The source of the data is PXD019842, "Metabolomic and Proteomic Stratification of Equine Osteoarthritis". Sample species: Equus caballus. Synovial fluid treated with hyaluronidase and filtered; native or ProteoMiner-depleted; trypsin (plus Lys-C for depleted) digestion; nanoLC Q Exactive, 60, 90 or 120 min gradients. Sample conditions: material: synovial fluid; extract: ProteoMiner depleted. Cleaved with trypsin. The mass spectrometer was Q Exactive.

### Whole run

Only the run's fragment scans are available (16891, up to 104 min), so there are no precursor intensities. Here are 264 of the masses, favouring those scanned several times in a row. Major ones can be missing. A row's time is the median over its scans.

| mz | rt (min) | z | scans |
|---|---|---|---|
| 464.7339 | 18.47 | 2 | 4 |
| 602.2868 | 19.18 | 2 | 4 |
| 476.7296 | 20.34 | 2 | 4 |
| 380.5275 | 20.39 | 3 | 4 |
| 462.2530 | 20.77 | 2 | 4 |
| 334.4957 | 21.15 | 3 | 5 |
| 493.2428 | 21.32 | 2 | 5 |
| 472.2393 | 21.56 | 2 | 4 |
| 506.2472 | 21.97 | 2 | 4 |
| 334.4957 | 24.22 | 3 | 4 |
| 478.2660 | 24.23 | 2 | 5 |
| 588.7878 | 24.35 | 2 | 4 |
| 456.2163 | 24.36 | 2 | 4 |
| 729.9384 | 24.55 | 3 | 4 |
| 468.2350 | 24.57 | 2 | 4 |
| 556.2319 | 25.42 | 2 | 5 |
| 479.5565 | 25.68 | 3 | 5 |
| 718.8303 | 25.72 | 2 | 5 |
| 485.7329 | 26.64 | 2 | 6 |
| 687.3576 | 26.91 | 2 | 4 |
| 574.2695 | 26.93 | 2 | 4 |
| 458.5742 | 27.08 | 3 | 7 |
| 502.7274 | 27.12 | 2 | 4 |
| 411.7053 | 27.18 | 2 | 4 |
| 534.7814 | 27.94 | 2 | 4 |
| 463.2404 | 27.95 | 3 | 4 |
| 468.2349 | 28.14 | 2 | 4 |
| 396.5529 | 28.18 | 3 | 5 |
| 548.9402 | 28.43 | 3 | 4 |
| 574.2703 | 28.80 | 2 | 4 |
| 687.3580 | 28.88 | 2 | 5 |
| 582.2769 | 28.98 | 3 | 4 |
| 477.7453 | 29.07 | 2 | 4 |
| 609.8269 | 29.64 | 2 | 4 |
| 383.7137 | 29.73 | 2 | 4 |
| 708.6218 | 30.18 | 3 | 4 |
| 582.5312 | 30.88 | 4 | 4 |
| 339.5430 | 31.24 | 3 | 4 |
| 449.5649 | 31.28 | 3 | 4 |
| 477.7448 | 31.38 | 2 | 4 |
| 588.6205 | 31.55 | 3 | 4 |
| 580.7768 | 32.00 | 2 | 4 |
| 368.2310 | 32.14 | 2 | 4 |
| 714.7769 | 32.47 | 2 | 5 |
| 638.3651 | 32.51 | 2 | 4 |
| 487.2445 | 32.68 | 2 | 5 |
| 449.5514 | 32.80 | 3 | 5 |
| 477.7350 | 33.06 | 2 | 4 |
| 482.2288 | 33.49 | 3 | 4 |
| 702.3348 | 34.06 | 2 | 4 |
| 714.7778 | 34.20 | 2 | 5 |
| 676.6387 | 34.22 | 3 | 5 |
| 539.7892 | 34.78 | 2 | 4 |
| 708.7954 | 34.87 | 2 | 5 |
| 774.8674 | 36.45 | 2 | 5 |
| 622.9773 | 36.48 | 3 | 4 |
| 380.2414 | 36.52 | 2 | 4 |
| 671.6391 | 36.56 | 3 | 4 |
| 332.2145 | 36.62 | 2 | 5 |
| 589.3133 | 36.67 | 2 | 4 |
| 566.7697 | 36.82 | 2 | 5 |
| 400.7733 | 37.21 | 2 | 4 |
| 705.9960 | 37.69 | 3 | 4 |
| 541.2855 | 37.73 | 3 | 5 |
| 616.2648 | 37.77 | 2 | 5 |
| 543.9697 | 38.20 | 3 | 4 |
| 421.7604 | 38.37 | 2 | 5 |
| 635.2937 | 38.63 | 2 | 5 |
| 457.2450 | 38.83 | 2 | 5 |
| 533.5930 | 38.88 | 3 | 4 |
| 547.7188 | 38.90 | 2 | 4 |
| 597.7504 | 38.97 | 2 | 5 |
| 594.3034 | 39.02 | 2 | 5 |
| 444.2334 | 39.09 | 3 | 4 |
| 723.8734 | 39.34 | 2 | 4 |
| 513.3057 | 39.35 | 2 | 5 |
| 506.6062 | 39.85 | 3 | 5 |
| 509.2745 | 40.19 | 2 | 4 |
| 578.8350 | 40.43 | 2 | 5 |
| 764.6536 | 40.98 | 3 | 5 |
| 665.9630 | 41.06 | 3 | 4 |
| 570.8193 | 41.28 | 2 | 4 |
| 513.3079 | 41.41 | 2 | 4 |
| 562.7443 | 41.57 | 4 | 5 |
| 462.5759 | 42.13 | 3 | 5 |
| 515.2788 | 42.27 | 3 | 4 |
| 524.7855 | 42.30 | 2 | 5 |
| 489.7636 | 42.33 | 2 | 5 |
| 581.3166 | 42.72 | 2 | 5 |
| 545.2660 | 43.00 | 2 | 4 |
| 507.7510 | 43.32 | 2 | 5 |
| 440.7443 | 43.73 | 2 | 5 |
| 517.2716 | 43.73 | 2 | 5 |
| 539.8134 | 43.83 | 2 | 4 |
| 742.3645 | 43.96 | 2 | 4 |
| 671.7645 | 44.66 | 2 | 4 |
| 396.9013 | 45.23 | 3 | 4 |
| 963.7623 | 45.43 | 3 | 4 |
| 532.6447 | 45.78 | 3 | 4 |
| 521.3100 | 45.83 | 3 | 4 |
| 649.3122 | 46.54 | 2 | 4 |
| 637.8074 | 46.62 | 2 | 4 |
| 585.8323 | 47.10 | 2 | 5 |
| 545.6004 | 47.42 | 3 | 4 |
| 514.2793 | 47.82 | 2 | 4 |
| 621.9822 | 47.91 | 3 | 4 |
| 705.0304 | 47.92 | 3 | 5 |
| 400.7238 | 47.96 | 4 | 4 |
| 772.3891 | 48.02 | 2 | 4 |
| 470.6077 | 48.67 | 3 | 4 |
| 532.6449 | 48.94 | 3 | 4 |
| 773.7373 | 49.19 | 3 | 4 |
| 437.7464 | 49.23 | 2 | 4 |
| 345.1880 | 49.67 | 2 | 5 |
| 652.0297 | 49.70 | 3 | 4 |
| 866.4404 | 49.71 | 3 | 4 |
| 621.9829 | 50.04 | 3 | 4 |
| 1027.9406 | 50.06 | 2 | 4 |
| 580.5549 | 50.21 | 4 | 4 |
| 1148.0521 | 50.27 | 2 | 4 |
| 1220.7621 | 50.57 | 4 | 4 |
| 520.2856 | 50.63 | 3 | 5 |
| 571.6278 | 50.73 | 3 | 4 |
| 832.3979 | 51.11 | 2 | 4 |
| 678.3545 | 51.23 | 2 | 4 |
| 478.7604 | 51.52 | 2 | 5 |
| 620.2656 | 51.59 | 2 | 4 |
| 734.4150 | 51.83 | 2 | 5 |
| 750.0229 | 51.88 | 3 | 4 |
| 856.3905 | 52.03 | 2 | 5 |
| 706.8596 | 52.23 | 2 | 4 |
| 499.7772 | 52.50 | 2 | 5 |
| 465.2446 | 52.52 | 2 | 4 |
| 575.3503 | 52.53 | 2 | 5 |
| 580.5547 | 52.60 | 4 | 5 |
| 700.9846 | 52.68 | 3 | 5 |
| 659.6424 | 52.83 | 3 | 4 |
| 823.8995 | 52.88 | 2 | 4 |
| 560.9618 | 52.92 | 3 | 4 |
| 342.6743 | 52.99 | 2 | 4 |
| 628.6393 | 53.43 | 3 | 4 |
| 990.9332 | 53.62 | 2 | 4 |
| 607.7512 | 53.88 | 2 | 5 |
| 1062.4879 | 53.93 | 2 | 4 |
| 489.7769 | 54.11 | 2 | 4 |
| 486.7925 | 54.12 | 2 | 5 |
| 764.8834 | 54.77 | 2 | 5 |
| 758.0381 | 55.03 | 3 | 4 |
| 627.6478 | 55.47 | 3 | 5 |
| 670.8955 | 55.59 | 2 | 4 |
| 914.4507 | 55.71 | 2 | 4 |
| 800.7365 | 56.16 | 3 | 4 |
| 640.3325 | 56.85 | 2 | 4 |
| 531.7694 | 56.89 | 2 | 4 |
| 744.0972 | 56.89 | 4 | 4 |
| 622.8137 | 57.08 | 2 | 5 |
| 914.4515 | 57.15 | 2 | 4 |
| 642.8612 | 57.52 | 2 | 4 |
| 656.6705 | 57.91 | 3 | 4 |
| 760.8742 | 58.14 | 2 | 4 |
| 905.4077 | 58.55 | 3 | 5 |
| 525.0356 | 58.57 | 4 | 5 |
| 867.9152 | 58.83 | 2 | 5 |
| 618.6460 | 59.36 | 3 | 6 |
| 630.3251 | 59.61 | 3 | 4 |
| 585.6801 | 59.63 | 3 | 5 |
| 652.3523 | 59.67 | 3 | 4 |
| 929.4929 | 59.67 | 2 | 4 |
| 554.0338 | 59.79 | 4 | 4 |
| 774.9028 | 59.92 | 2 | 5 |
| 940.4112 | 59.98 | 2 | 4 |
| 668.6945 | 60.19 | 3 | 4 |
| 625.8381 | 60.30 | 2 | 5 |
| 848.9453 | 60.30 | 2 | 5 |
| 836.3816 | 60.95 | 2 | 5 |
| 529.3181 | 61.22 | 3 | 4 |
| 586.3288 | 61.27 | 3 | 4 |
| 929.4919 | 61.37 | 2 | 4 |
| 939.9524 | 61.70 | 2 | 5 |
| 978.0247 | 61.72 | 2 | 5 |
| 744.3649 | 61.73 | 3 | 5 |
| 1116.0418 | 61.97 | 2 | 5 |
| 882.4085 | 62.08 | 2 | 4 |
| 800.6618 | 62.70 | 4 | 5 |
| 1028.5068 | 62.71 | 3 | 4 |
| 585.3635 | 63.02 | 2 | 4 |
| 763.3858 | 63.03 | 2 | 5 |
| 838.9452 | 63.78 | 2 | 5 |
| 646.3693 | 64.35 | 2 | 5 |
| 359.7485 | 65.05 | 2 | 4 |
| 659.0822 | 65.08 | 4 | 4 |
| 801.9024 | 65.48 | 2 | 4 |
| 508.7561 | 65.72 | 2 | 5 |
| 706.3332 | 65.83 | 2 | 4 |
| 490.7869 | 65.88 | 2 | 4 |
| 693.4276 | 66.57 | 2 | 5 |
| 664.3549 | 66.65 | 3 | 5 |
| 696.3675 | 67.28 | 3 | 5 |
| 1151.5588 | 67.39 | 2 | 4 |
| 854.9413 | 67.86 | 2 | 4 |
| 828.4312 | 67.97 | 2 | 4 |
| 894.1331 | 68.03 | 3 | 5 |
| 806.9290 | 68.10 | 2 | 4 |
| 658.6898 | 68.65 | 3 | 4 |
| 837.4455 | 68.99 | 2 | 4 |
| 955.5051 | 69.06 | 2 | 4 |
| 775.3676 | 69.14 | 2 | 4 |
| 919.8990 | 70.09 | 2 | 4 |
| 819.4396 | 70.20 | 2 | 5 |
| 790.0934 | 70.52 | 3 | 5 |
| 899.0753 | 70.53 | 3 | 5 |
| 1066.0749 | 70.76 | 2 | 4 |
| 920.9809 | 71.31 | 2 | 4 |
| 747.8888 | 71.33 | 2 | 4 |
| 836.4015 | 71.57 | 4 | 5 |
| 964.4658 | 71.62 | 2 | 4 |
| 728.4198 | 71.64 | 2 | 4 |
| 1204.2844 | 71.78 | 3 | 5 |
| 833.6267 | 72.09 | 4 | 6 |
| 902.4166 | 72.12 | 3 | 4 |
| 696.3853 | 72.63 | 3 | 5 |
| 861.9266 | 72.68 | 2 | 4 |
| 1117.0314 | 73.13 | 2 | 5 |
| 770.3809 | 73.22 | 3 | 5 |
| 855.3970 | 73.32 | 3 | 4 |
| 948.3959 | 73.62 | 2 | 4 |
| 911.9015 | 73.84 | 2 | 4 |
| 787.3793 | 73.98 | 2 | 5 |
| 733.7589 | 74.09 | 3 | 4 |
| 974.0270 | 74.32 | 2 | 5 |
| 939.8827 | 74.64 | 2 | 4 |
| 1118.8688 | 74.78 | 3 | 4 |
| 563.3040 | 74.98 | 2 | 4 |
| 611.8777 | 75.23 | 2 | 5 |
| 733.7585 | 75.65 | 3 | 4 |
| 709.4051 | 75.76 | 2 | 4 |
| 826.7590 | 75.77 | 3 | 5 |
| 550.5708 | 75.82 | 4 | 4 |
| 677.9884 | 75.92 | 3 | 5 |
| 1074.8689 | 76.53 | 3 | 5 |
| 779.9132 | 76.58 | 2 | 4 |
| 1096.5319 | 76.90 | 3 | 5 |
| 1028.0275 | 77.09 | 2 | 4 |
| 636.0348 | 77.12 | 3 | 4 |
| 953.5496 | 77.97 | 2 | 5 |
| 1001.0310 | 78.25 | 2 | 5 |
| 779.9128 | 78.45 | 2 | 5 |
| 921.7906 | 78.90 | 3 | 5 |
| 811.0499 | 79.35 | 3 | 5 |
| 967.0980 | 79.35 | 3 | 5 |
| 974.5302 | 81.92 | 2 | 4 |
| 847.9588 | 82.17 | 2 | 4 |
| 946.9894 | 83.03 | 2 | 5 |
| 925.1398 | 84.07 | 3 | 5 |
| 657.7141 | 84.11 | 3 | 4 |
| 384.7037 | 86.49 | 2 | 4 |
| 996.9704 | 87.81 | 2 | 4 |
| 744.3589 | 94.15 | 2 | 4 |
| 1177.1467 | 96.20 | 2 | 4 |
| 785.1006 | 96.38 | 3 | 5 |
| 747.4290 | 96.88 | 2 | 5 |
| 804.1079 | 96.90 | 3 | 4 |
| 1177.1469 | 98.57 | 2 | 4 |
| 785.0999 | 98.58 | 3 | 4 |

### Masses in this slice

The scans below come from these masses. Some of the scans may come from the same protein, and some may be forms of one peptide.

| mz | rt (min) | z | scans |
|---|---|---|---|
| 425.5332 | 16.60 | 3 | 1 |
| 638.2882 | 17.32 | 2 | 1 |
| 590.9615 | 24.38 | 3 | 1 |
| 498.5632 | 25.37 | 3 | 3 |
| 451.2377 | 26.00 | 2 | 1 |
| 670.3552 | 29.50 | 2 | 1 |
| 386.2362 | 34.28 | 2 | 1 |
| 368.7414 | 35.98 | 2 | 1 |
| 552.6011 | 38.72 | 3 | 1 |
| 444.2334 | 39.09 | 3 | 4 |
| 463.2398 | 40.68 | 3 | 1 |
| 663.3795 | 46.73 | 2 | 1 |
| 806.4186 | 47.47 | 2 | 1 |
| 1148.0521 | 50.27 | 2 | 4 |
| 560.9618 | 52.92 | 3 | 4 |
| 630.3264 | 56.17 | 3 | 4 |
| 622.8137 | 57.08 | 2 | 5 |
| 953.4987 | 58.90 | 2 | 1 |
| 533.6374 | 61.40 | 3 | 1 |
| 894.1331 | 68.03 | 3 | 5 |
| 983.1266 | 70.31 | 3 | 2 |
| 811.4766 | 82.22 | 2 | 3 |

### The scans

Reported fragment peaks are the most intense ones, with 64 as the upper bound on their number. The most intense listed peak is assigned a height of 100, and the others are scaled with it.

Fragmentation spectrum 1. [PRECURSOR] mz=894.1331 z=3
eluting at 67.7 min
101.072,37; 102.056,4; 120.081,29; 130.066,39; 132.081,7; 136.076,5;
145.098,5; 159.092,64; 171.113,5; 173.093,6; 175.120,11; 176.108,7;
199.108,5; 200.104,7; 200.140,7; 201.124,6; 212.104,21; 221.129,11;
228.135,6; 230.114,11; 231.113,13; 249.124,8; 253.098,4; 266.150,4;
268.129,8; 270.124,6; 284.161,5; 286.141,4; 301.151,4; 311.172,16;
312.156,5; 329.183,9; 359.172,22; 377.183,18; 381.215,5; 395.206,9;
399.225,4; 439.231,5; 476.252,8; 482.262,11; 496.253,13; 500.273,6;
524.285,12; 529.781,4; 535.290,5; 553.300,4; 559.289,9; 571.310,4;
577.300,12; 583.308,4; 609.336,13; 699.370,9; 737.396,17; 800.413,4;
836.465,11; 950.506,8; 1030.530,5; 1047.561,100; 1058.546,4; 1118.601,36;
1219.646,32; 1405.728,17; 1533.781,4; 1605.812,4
ID: FTQVTPTSLTAQWTAPNVQLTGYR (high, 99%)
Ion assignments: 1047.56: y9 | 159.09: Imm-W | 101.07: Imm-Q | 1118.60: y10 | 1219.65: y11 | 120.08: Imm-F | 359.17: b3-H2O | 212.10: internal-PN | 377.18: b3 | 1405.73: y12 | 737.40: y6 | 311.17: internal-PNV | 496.25: y4 | 609.34: y5 | 231.11: b2-H2O | 577.30: b5 | 524.29: y9++ | 175.12: y1 | 230.11: internal-TQ | 221.13: a2 | 836.47: y7 | 559.29: b5-H2O | 395.21: y3 | 329.18: internal-TQV | 249.12: b2 | 950.51: y8 | 268.13: internal-PTS-H2O | 476.25: b4 | 200.14: internal-QV-CO | 200.10: internal-AQ | 500.27: internal-PTSLT | 173.09: internal-TA | 228.14: internal-QV | 201.12: internal-VT | 439.23: internal-PNVQ | 1030.53: y9-NH3 | 136.08: Imm-Y | 145.10: internal-TA-CO | 171.11: internal-TP-CO | 199.11: internal-TP | 571.31: internal-PTSLTA | 399.23: internal-VTPT | 1533.78: y13 | 286.14: internal-PTS | 1058.55: b10-H2O | 301.15: internal-TAQ

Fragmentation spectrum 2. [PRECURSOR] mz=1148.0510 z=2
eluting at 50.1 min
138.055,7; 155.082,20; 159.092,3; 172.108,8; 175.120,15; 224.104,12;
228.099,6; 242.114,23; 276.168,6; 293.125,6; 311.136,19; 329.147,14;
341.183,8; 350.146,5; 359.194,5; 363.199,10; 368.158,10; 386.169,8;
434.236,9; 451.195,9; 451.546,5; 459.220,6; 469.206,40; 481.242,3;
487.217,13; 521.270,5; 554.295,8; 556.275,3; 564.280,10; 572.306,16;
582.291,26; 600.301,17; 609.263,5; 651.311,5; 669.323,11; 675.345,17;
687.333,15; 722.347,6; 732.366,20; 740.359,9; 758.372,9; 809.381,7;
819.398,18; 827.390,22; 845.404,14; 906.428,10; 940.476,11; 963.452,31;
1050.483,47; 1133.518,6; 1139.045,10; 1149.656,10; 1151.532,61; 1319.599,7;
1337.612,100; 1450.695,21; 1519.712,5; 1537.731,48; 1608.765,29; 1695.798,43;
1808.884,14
ID: no peptide assigned

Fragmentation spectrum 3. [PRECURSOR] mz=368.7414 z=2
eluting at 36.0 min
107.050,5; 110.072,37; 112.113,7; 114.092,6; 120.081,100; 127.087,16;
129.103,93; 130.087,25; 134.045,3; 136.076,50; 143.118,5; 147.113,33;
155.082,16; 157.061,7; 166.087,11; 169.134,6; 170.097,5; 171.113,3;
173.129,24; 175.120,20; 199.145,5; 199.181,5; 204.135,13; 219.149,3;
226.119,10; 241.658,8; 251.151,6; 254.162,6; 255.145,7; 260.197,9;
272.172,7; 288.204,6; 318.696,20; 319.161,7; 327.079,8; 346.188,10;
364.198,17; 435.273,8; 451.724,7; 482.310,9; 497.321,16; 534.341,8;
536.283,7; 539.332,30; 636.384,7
ID: none found

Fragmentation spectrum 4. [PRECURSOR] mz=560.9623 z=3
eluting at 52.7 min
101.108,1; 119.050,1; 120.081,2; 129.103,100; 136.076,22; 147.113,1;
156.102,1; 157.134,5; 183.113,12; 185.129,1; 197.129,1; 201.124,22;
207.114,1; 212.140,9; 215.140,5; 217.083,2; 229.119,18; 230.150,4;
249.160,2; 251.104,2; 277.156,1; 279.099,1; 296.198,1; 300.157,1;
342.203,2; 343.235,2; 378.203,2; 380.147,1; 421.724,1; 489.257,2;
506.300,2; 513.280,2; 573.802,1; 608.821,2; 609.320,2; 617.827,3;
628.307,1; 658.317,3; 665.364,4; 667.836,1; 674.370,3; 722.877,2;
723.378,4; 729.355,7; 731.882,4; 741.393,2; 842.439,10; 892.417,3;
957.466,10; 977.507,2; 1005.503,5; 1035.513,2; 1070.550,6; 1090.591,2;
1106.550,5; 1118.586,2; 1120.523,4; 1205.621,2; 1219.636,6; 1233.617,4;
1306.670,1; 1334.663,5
ID: KAFTSSTYLQIHER (fairly high, 90%)
Ion assignments: 136.08: Imm-Y | 183.11: b2-NH3 | 1334.66: y11 | 1233.62: y10 | 120.08: Imm-F | 101.11: a1 | 667.84: y11++ | 573.80: y9++

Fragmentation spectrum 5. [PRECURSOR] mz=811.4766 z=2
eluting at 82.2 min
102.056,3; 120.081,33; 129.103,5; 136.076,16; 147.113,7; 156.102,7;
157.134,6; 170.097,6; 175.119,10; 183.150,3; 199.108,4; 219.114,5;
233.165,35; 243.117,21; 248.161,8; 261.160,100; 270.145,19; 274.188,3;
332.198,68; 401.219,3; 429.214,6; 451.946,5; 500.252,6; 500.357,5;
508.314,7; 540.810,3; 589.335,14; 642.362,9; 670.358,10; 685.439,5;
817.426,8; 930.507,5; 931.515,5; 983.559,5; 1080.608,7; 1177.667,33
ID: IFAIPPSFAGIFLTK (high, 99%)
Ion assignments: 261.16: b2 | 332.20: b3 | 233.17: a2 | 120.08: Imm-F | 1177.67: y11 | 589.34: y11++ | 248.16: y2 | 147.11: y1 | 508.31: y4 | 1080.61: y10 | 500.25: internal-PPSFA | 429.21: internal-PPSF | 983.56: y9 | 129.10: y1-H2O | 219.11: internal-FA | 540.81: y10++

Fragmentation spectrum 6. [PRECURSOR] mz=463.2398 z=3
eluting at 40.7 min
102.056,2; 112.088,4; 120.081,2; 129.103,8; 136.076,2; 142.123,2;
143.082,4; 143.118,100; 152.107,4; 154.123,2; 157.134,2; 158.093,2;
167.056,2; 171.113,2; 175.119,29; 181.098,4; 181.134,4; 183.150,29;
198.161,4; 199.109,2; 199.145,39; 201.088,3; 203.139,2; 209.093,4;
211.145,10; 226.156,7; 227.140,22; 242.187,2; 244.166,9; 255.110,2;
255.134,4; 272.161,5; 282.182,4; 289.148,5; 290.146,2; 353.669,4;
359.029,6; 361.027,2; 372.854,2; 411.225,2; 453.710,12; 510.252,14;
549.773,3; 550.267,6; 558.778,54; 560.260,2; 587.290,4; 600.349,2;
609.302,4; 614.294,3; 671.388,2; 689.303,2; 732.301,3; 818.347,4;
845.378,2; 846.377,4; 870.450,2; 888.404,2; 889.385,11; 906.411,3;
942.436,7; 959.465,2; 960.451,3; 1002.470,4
ID: (cam)-LTPLAEEMRDR (fairly high, 85%)
Ion assignments: 143.12: a1 | 558.78: y9++ | 183.15: internal-PL-CO | 175.12: y1 | 510.25: y8++ | 453.71: y7++ | 889.39: y7-NH3 | 211.15: internal-PL | 244.17: a2 | 550.27: y9-NH3++ | 289.15: y4++ | 272.16: b2 | 609.30: y10++ | 353.67: y5++ | 818.35: y6-NH3 | 112.09: Imm-R-NH3 | 1002.47: y8-NH3 | 282.18: internal-PLA | 181.10: internal-TP-H2O | 906.41: y7 | 201.09: internal-AE | 689.30: y5-NH3 | 372.85: y9+++ | 560.26: y4-NH3 | 290.15: y2 | 102.06: Imm-E | 888.40: y7-H2O | 171.11: b1 | 199.11: internal-TP | 158.09: y1-NH3 | 411.23: internal-PLAE

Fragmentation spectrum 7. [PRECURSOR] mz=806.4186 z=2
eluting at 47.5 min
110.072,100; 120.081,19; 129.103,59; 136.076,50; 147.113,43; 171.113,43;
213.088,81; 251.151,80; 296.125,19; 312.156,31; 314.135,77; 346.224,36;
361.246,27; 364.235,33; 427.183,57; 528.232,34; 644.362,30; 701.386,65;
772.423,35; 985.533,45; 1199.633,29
ID: TPDVDVNVAGPDATLK (high, 99%)
Ion assignments: 213.09: internal-PD | 314.14: b3 | 701.39: y7 | 129.10: y1-H2O | 427.18: internal-PDVD | 985.53: y10 | 171.11: a2 | 147.11: y1 | 772.42: y8 | 528.23: b5 | 312.16: internal-PDV | 644.36: y6 | 1199.63: y12 | 361.25: y3 | 296.13: b3-H2O

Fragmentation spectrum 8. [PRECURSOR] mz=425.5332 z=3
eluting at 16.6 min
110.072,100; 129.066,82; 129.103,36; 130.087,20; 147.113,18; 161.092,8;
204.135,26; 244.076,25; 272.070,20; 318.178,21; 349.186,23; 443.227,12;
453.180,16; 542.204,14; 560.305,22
ID: QC(cam)TSTHLENGK (high, 99%)
Ion assignments: 110.07: Imm-H | 129.10: y1-H2O | 204.14: y2 | 349.19: y6++ | 560.31: y5 | 318.18: y3 | 272.07: b2-NH3 | 130.09: y1-NH3 | 147.11: y1 | 443.23: y8++

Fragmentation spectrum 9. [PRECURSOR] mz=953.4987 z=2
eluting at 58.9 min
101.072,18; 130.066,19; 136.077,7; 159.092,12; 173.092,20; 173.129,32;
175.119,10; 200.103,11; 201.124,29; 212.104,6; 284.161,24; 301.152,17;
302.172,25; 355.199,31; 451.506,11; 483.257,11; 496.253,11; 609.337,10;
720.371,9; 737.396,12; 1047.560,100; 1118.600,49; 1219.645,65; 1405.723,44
Against scan 1, the neutral mass is about 774.39 Da lighter. Shared peaks include scan 1's y1, y4, y5, y6, y9, y10, y11 and y12.
ID: SLTAQWTAPNVQLTGYR (high, 99%)
Ion assignments: 1047.56: y9 | 1219.65: y11 | 1118.60: y10 | 1405.72: y12 | 173.13: a2 | 355.20: b4-H2O | 201.12: b2 | 302.17: b3 | 284.16: b3-H2O | 173.09: internal-TA | 101.07: Imm-Q | 301.15: internal-TAQ | 737.40: y6 | 159.09: Imm-W | 496.25: y4 | 200.10: internal-AQ | 483.26: b5-H2O | 609.34: y5 | 175.12: y1 | 720.37: y6-NH3 | 136.08: Imm-Y | 212.10: internal-PN

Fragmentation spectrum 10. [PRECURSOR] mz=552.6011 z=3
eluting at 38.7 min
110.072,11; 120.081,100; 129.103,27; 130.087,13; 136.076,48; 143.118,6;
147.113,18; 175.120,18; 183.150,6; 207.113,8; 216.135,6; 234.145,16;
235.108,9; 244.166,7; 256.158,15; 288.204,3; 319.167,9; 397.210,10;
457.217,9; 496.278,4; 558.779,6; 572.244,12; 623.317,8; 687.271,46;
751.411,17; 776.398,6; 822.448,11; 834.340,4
ID: (cam)-RENDDFASFRVDK (medium, 65%) / RE(cam)NDDFASFRVDK (very low, 5%)
Too few site-determining ions to place the modification firmly.
Ion assignments, assuming the first: 120.08: Imm-F | 687.27: b5 | 129.10: y1-H2O | 147.11: y1 | 751.41: y6 | 130.09: y1-NH3 | 572.24: b4 | 822.45: y7 | 457.22: b3 | 235.11: internal-SF | 207.11: internal-SF-CO | 834.34: b6

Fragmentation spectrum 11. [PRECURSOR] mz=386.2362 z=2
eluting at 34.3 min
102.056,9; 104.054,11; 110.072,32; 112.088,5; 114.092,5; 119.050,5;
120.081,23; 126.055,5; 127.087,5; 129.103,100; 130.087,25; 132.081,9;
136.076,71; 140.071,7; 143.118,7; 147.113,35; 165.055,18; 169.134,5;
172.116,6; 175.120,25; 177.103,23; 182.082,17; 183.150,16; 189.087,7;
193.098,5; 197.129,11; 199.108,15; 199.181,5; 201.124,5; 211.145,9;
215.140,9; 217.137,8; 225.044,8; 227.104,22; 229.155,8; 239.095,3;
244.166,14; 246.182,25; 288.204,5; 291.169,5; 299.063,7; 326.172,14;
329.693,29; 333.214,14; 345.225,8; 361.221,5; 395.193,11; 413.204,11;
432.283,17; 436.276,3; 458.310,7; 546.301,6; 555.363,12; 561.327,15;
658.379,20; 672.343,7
ID: LPEVSVK (high, 99%)
Ion assignments: 129.10: y1-H2O | 147.11: y1 | 329.69: y6++ | 246.18: y2 | 130.09: y1-NH3 | 658.38: y6 | 432.28: y4 | 183.15: a2 | 561.33: y5 | 326.17: internal-PEV | 333.21: y3 | 413.20: internal-PEVS | 102.06: Imm-E | 211.15: b2 | 229.16: y2-NH3

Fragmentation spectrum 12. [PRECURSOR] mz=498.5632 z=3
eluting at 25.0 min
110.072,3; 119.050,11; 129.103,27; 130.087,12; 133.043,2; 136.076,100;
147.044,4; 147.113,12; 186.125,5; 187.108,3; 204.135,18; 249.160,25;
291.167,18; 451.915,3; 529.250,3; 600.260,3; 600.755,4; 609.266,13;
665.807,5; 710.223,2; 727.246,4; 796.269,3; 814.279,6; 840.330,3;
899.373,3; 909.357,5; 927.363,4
ID: YIC(cam)EH(cam)QDSISGK (low, 55%) / YIC(cam)E(cam)HQDSISGK (very low, 10%) / YIC(cam)EHQD(cam)SISGK (very low, 5%)
Too few site-determining ions to place the modification firmly.
Ion assignments, assuming the first: 136.08: Imm-Y | 129.10: y1-H2O | 249.16: a2 | 291.17: y3 | 204.14: y2 | 609.27: y10++ | 147.11: y1 | 130.09: y1-NH3 | 665.81: y11++ | 186.13: y2-H2O | 600.76: y10-NH3++ | 600.26: y10-H2O++ | 187.11: y2-NH3 | 110.07: Imm-H | 529.25: y9++ | 133.04: Imm-C(cam)

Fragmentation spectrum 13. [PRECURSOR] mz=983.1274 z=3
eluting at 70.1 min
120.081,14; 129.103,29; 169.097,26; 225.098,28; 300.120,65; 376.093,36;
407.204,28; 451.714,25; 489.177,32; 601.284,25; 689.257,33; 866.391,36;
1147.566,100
ID: SHC(triox)IAEVKEDDLPSDLPALAADFAEDK (low, 40%)
Ion assignments: 1147.57: y11 | 300.12: internal-PSD | 376.09: b3 | 866.39: y8 | 689.26: b6 | 489.18: b4 | 129.10: y1-H2O | 225.10: b2 | 169.10: internal-PA | 120.08: Imm-F

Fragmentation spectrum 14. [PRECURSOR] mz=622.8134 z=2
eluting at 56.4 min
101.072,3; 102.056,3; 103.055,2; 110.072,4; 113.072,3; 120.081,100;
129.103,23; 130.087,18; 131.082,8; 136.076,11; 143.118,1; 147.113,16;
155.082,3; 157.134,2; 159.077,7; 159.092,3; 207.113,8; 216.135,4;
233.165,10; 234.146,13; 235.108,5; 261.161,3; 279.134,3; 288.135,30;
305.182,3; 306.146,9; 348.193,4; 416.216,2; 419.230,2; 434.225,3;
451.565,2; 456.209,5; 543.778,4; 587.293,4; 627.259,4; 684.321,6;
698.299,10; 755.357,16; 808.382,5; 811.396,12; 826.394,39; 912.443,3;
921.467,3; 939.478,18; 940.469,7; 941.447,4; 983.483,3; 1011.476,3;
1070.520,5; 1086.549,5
ID: ASFLAAIDEASK + a sodium ion in place of a proton (+21.982 Da) (site open) (fairly high, 90%)
Ion assignments: 120.08: Imm-F | 826.39: y8 | 288.14: b3-H2O | 129.10: y1-H2O | 939.48: y9 | 130.09: y1-NH3 | 147.11: y1 | 755.36: y7 | 234.15: y2 | 811.40: b8 | 233.17: internal-FL-CO | 306.15: b3 | 207.11: internal-SF-CO | 131.08: a2 | 159.08: b2 | 684.32: y6 | 1086.55: y10 | 808.38: y8-H2O | 235.11: internal-SF | 543.78: y10++ | 587.29: y11++ | 216.14: y2-H2O | 348.19: internal-SFL | 102.06: Imm-E | 921.47: y9-H2O | 305.18: y3 | 434.23: y4 | 983.48: a10 | 1011.48: b10 | 261.16: internal-FL | 419.23: b4 | 416.22: y4-H2O

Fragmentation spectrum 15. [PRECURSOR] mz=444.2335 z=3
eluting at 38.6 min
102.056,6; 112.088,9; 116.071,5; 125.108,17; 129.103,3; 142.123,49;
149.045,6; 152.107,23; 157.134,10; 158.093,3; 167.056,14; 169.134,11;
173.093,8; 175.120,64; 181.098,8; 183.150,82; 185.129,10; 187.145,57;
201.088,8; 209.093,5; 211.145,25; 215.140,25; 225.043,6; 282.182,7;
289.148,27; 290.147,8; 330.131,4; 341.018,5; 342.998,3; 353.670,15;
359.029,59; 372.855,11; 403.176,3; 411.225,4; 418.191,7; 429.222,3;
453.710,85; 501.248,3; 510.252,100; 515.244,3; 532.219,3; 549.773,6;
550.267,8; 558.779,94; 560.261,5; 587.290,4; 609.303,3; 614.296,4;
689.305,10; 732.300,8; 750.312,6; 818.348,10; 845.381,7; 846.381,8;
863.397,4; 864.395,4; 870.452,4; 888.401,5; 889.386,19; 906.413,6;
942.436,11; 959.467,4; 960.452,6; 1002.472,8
Relative to scan 6, the neutral mass is about 57.02 Da lighter. Shared peaks include scan 6's y4++, y5++, y7, y7++, y8++, y9++, y9+++ and y10++. Moved by the same mass: scan 6's b2 to 215.14.
ID: LTPLAEEMRDR (high, 99%)
Ion assignments: 510.25: y8++ | 558.78: y9++ | 453.71: y7++ | 183.15: internal-PL-CO | 175.12: y1 | 187.15: a2 | 289.15: y4++ | 215.14: b2 | 211.15: internal-PL | 889.39: y7-NH3 | 353.67: y5++ | 372.86: y9+++ | 157.13: internal-LA-CO | 185.13: internal-LA | 818.35: y6-NH3 | 689.31: y5-NH3 | 112.09: Imm-R-NH3 | 201.09: internal-AE | 550.27: y9-NH3++ | 1002.47: y8-NH3 | 290.15: y2 | 173.09: internal-AE-CO | 282.18: internal-PLA | 418.19: y6++ | 906.41: y7 | 102.06: Imm-E | 549.77: y9-H2O++ | 560.26: y4-NH3 | 888.40: y7-H2O | 411.23: internal-PLAE | 330.13: internal-AEE | 158.09: y1-NH3 | 429.22: y3-NH3 | 609.30: y10++ | 532.22: internal-EMRD | 501.25: y8-H2O++ | 403.18: internal-MRD

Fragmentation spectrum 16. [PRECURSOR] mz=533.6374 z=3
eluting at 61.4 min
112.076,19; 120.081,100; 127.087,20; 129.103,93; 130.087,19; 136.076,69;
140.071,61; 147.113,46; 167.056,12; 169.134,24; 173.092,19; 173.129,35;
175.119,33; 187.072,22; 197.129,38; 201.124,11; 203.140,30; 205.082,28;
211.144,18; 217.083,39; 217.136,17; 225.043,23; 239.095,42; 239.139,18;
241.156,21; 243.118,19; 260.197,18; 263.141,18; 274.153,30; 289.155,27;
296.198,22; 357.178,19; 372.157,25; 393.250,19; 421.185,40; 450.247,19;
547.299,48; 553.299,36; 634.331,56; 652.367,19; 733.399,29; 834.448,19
ID: PVVQEVLTVSPFQR (high, 99%)
Ion assignments: 120.08: Imm-F | 634.33: y5 | 547.30: y4 | 197.13: b2 | 553.30: b5 | 175.12: y1 | 274.15: y4++ | 733.40: y6 | 169.13: a2 | 296.20: b3 | 834.45: y7 | 450.25: y3 | 357.18: internal-VQE | 652.37: b6

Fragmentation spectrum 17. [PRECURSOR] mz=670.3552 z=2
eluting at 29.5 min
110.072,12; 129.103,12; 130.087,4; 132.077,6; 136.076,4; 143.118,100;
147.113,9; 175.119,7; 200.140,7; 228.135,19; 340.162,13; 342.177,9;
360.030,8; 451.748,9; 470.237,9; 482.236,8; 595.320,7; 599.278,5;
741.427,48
ID: (cam)-LGNQEPGGQAALK (low, 40%)
Ion assignments: 143.12: a1 | 741.43: y8 | 228.14: b2 | 340.16: internal-PGGQ | 129.10: y1-H2O | 342.18: b3 | 470.24: b4 | 147.11: y1 | 482.24: internal-PGGQAA | 200.14: a2 | 599.28: b5 | 130.09: y1-NH3

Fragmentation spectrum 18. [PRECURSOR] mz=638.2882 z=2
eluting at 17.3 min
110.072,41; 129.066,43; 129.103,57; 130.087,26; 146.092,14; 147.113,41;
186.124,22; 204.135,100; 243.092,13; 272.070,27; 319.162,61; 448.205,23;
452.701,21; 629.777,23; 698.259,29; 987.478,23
Compared with scan 8, this peptide measures about 0.98 Da heavier. Shared peaks include scan 8's y1 and y2. Shifted by that mass: that scan's y3 to 319.16.
ID: QC(cam)TSTHLEN(deam)GK (high, 99%)
Ion assignments: 204.14: y2 | 319.16: y3 | 129.10: y1-H2O | 110.07: Imm-H | 147.11: y1 | 698.26: b6-NH3 | 272.07: b2-NH3 | 130.09: y1-NH3 | 629.78: p-NH3++ | 448.21: y4 | 987.48: y9 | 186.12: y2-H2O

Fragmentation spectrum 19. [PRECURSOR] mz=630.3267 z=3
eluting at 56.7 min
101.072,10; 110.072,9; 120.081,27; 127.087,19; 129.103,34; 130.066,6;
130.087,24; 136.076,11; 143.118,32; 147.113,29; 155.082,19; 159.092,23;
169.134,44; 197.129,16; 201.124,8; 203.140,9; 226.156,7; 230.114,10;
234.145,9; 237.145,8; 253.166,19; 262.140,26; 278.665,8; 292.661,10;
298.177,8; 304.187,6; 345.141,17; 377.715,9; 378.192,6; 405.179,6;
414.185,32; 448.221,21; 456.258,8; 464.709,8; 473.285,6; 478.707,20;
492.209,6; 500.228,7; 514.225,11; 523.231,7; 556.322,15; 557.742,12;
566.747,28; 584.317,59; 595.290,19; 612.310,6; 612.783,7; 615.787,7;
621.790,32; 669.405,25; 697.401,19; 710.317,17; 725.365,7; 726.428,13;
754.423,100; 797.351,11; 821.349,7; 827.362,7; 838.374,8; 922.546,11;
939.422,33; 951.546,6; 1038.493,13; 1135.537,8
ID: (cam)-LREQLGPVTQDFWDK (low, 60%) / LRE(cam)QLGPVTQDFWDK (very low, 10%)
Too few site-determining ions to place the modification firmly.
Ion assignments, assuming the first: 754.42: b6 | 584.32: b4 | 169.13: internal-PV-CO | 129.10: y1-H2O | 939.42: y7 | 143.12: a1 | 147.11: y1 | 120.08: Imm-F | 262.14: y2 | 669.41: a5 | 130.09: y1-NH3 | 159.09: Imm-W | 448.22: y3 | 155.08: internal-GP | 595.29: y4 | 127.09: internal-GP-CO | 697.40: b5 | 710.32: y5 | 345.14: internal-TQD | 197.13: internal-PV | 556.32: a4 | 1038.49: y8 | 726.43: a6 | 101.07: Imm-Q | 230.11: internal-TQ | 292.66: b4++ | 377.72: b6++ | 456.26: b3 | 201.12: internal-VT | 838.37: y6 | 1135.54: y9 | 298.18: internal-PVT | 821.35: y6-NH3 | 492.21: internal-TQDF

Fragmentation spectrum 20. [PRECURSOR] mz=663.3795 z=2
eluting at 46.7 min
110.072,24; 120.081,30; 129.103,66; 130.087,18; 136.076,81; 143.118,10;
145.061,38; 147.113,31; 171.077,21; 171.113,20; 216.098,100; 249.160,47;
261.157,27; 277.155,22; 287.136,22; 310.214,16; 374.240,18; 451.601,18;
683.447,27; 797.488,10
ID: SGAALENPVLLNK (high, 99%)
Ion assignments: 216.10: b3 | 129.10: y1-H2O | 145.06: b2 | 147.11: y1 | 683.45: y6 | 261.16: y2 | 287.14: b4 | 374.24: y3 | 130.09: y1-NH3 | 310.21: internal-PVL | 797.49: y7

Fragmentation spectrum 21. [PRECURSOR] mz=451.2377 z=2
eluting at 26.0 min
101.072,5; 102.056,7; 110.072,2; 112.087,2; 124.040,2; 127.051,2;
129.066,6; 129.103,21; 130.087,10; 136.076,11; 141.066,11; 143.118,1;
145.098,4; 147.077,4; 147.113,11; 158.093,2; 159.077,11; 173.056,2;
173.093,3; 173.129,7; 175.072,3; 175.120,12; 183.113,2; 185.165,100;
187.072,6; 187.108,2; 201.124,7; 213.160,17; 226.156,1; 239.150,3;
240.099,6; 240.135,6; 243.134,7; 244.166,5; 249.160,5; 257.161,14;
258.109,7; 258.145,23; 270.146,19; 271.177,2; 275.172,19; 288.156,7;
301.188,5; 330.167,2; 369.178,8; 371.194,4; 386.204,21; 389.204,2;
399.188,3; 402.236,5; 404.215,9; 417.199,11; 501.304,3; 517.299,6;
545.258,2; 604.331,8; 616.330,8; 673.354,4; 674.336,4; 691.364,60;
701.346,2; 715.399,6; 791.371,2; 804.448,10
ID: GEVDVTGPK (high, 99%)
Ion assignments: 258.15: a3 | 129.10: y1-H2O | 159.08: a2 | 147.11: y1 | 130.09: y1-NH3 | 616.33: y6 | 102.06: Imm-E | 187.07: b2 | 715.40: y7 | 244.17: y2 | 402.24: y4 | 301.19: y3 | 501.30: y5 | 226.16: y2-H2O

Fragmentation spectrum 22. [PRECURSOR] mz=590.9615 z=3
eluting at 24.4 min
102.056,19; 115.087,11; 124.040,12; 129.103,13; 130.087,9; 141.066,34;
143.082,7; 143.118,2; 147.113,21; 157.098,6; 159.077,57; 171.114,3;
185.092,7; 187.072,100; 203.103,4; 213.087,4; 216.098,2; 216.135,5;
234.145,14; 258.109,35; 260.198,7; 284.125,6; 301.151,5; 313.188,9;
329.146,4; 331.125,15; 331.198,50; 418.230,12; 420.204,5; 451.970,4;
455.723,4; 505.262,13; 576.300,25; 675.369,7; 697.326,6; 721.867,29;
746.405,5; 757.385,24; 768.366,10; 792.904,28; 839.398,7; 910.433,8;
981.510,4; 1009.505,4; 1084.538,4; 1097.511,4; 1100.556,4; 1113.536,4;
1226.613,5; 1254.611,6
ID: GEAAGERPGEAAVASSPSK (high, 99%)
Ion assignments: 187.07: b2 | 159.08: a2 | 331.20: y3 | 258.11: b3 | 721.87: y15++ | 792.90: y17++ | 576.30: y6 | 757.39: y16++ | 147.11: y1 | 102.06: Imm-E | 234.15: y2 | 505.26: y5 | 129.10: y1-H2O | 418.23: y4 | 115.09: internal-AA-CO | 768.37: b8 | 130.09: y1-NH3 | 313.19: y3-H2O | 185.09: internal-SP | 675.37: y7 | 143.08: internal-AA | 157.10: y3-H2O++ | 284.13: internal-PGE | 746.41: y8 | 301.15: a4 | 216.14: y2-H2O | 1100.56: y12 | 329.15: b4 | 171.11: internal-AV | 143.12: internal-AV-CO

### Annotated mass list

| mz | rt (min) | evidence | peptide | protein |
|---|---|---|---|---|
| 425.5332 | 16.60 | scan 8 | QC(cam)TSTHLENGK | a variant or close relative of CFH |
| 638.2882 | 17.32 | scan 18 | QC(cam)TSTHLEN(deam)GK | a variant or close relative of CFH |
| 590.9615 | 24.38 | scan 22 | GEAAGERPGEAAVASSPSK | MARCKS |
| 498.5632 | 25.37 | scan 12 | YIC(cam)EH(cam)QDSISGK (uncertain) | ALB, if the peptide is right |
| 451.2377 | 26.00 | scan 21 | GEVDVTGPK | AHNAK |
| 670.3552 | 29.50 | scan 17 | (cam)-LGNQEPGGQAALK (only a guess) | SERPINF2, if the peptide is right |
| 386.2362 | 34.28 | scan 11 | LPEVSVK | AHNAK |
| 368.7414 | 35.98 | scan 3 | unassigned | - |
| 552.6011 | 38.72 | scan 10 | (cam)-RENDDFASFRVDK (uncertain) | hrg, if the peptide is right |
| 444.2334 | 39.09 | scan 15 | LTPLAEEMRDR | APOA1 |
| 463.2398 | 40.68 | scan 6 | (cam)-LTPLAEEMRDR | APOA1 |
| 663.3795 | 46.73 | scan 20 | SGAALENPVLLNK | ATG7 |
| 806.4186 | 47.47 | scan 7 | TPDVDVNVAGPDATLK | AHNAK |
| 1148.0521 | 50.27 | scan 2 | unassigned | - |
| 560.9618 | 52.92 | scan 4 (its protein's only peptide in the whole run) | KAFTSSTYLQIHER | Uncharacterized protein (A0A9L0TJE9) (rests on one peptide) |
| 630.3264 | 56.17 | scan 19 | (cam)-LREQLGPVTQDFWDK (uncertain) | APOA1, if the peptide is right |
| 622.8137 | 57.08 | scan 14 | ASFLAAIDEASK, carrying a sodium ion in place of a proton (+21.982 Da) at an undetermined site | APOA1 |
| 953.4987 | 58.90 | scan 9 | SLTAQWTAPNVQLTGYR | FN1 |
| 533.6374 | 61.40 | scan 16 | PVVQEVLTVSPFQR | Complement component C6 (A0A5F5PZ48) |
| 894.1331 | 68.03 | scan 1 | FTQVTPTSLTAQWTAPNVQLTGYR | FN1 |
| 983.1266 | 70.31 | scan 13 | SHC(triox)IAEVKEDDLPSDLPALAADFAEDK (only a guess) | ALB, if the peptide is right |
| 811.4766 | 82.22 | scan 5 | IFAIPPSFAGIFLTK | IGHM |

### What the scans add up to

- Scans 1 and 9: 2 peptides of Fibronectin (FN1, Q28377). These scans cover residues 1821-1844 of its 2477 residues.
- Scans 6, 14 and 15: 2 peptides of Apolipoprotein A-I (APOA1, A0A9L0RR06). These scans cover residues 149-159 and 235-246 of its 251 residues. Scan 19 may belong here too.
- Scans 7, 11 and 21: 3 peptides of AHNAK nucleoprotein (AHNAK, A0A3Q2HJF2). These scans cover residues 687-693, 2840-2848 and 5048-5063 of its 5885 residues.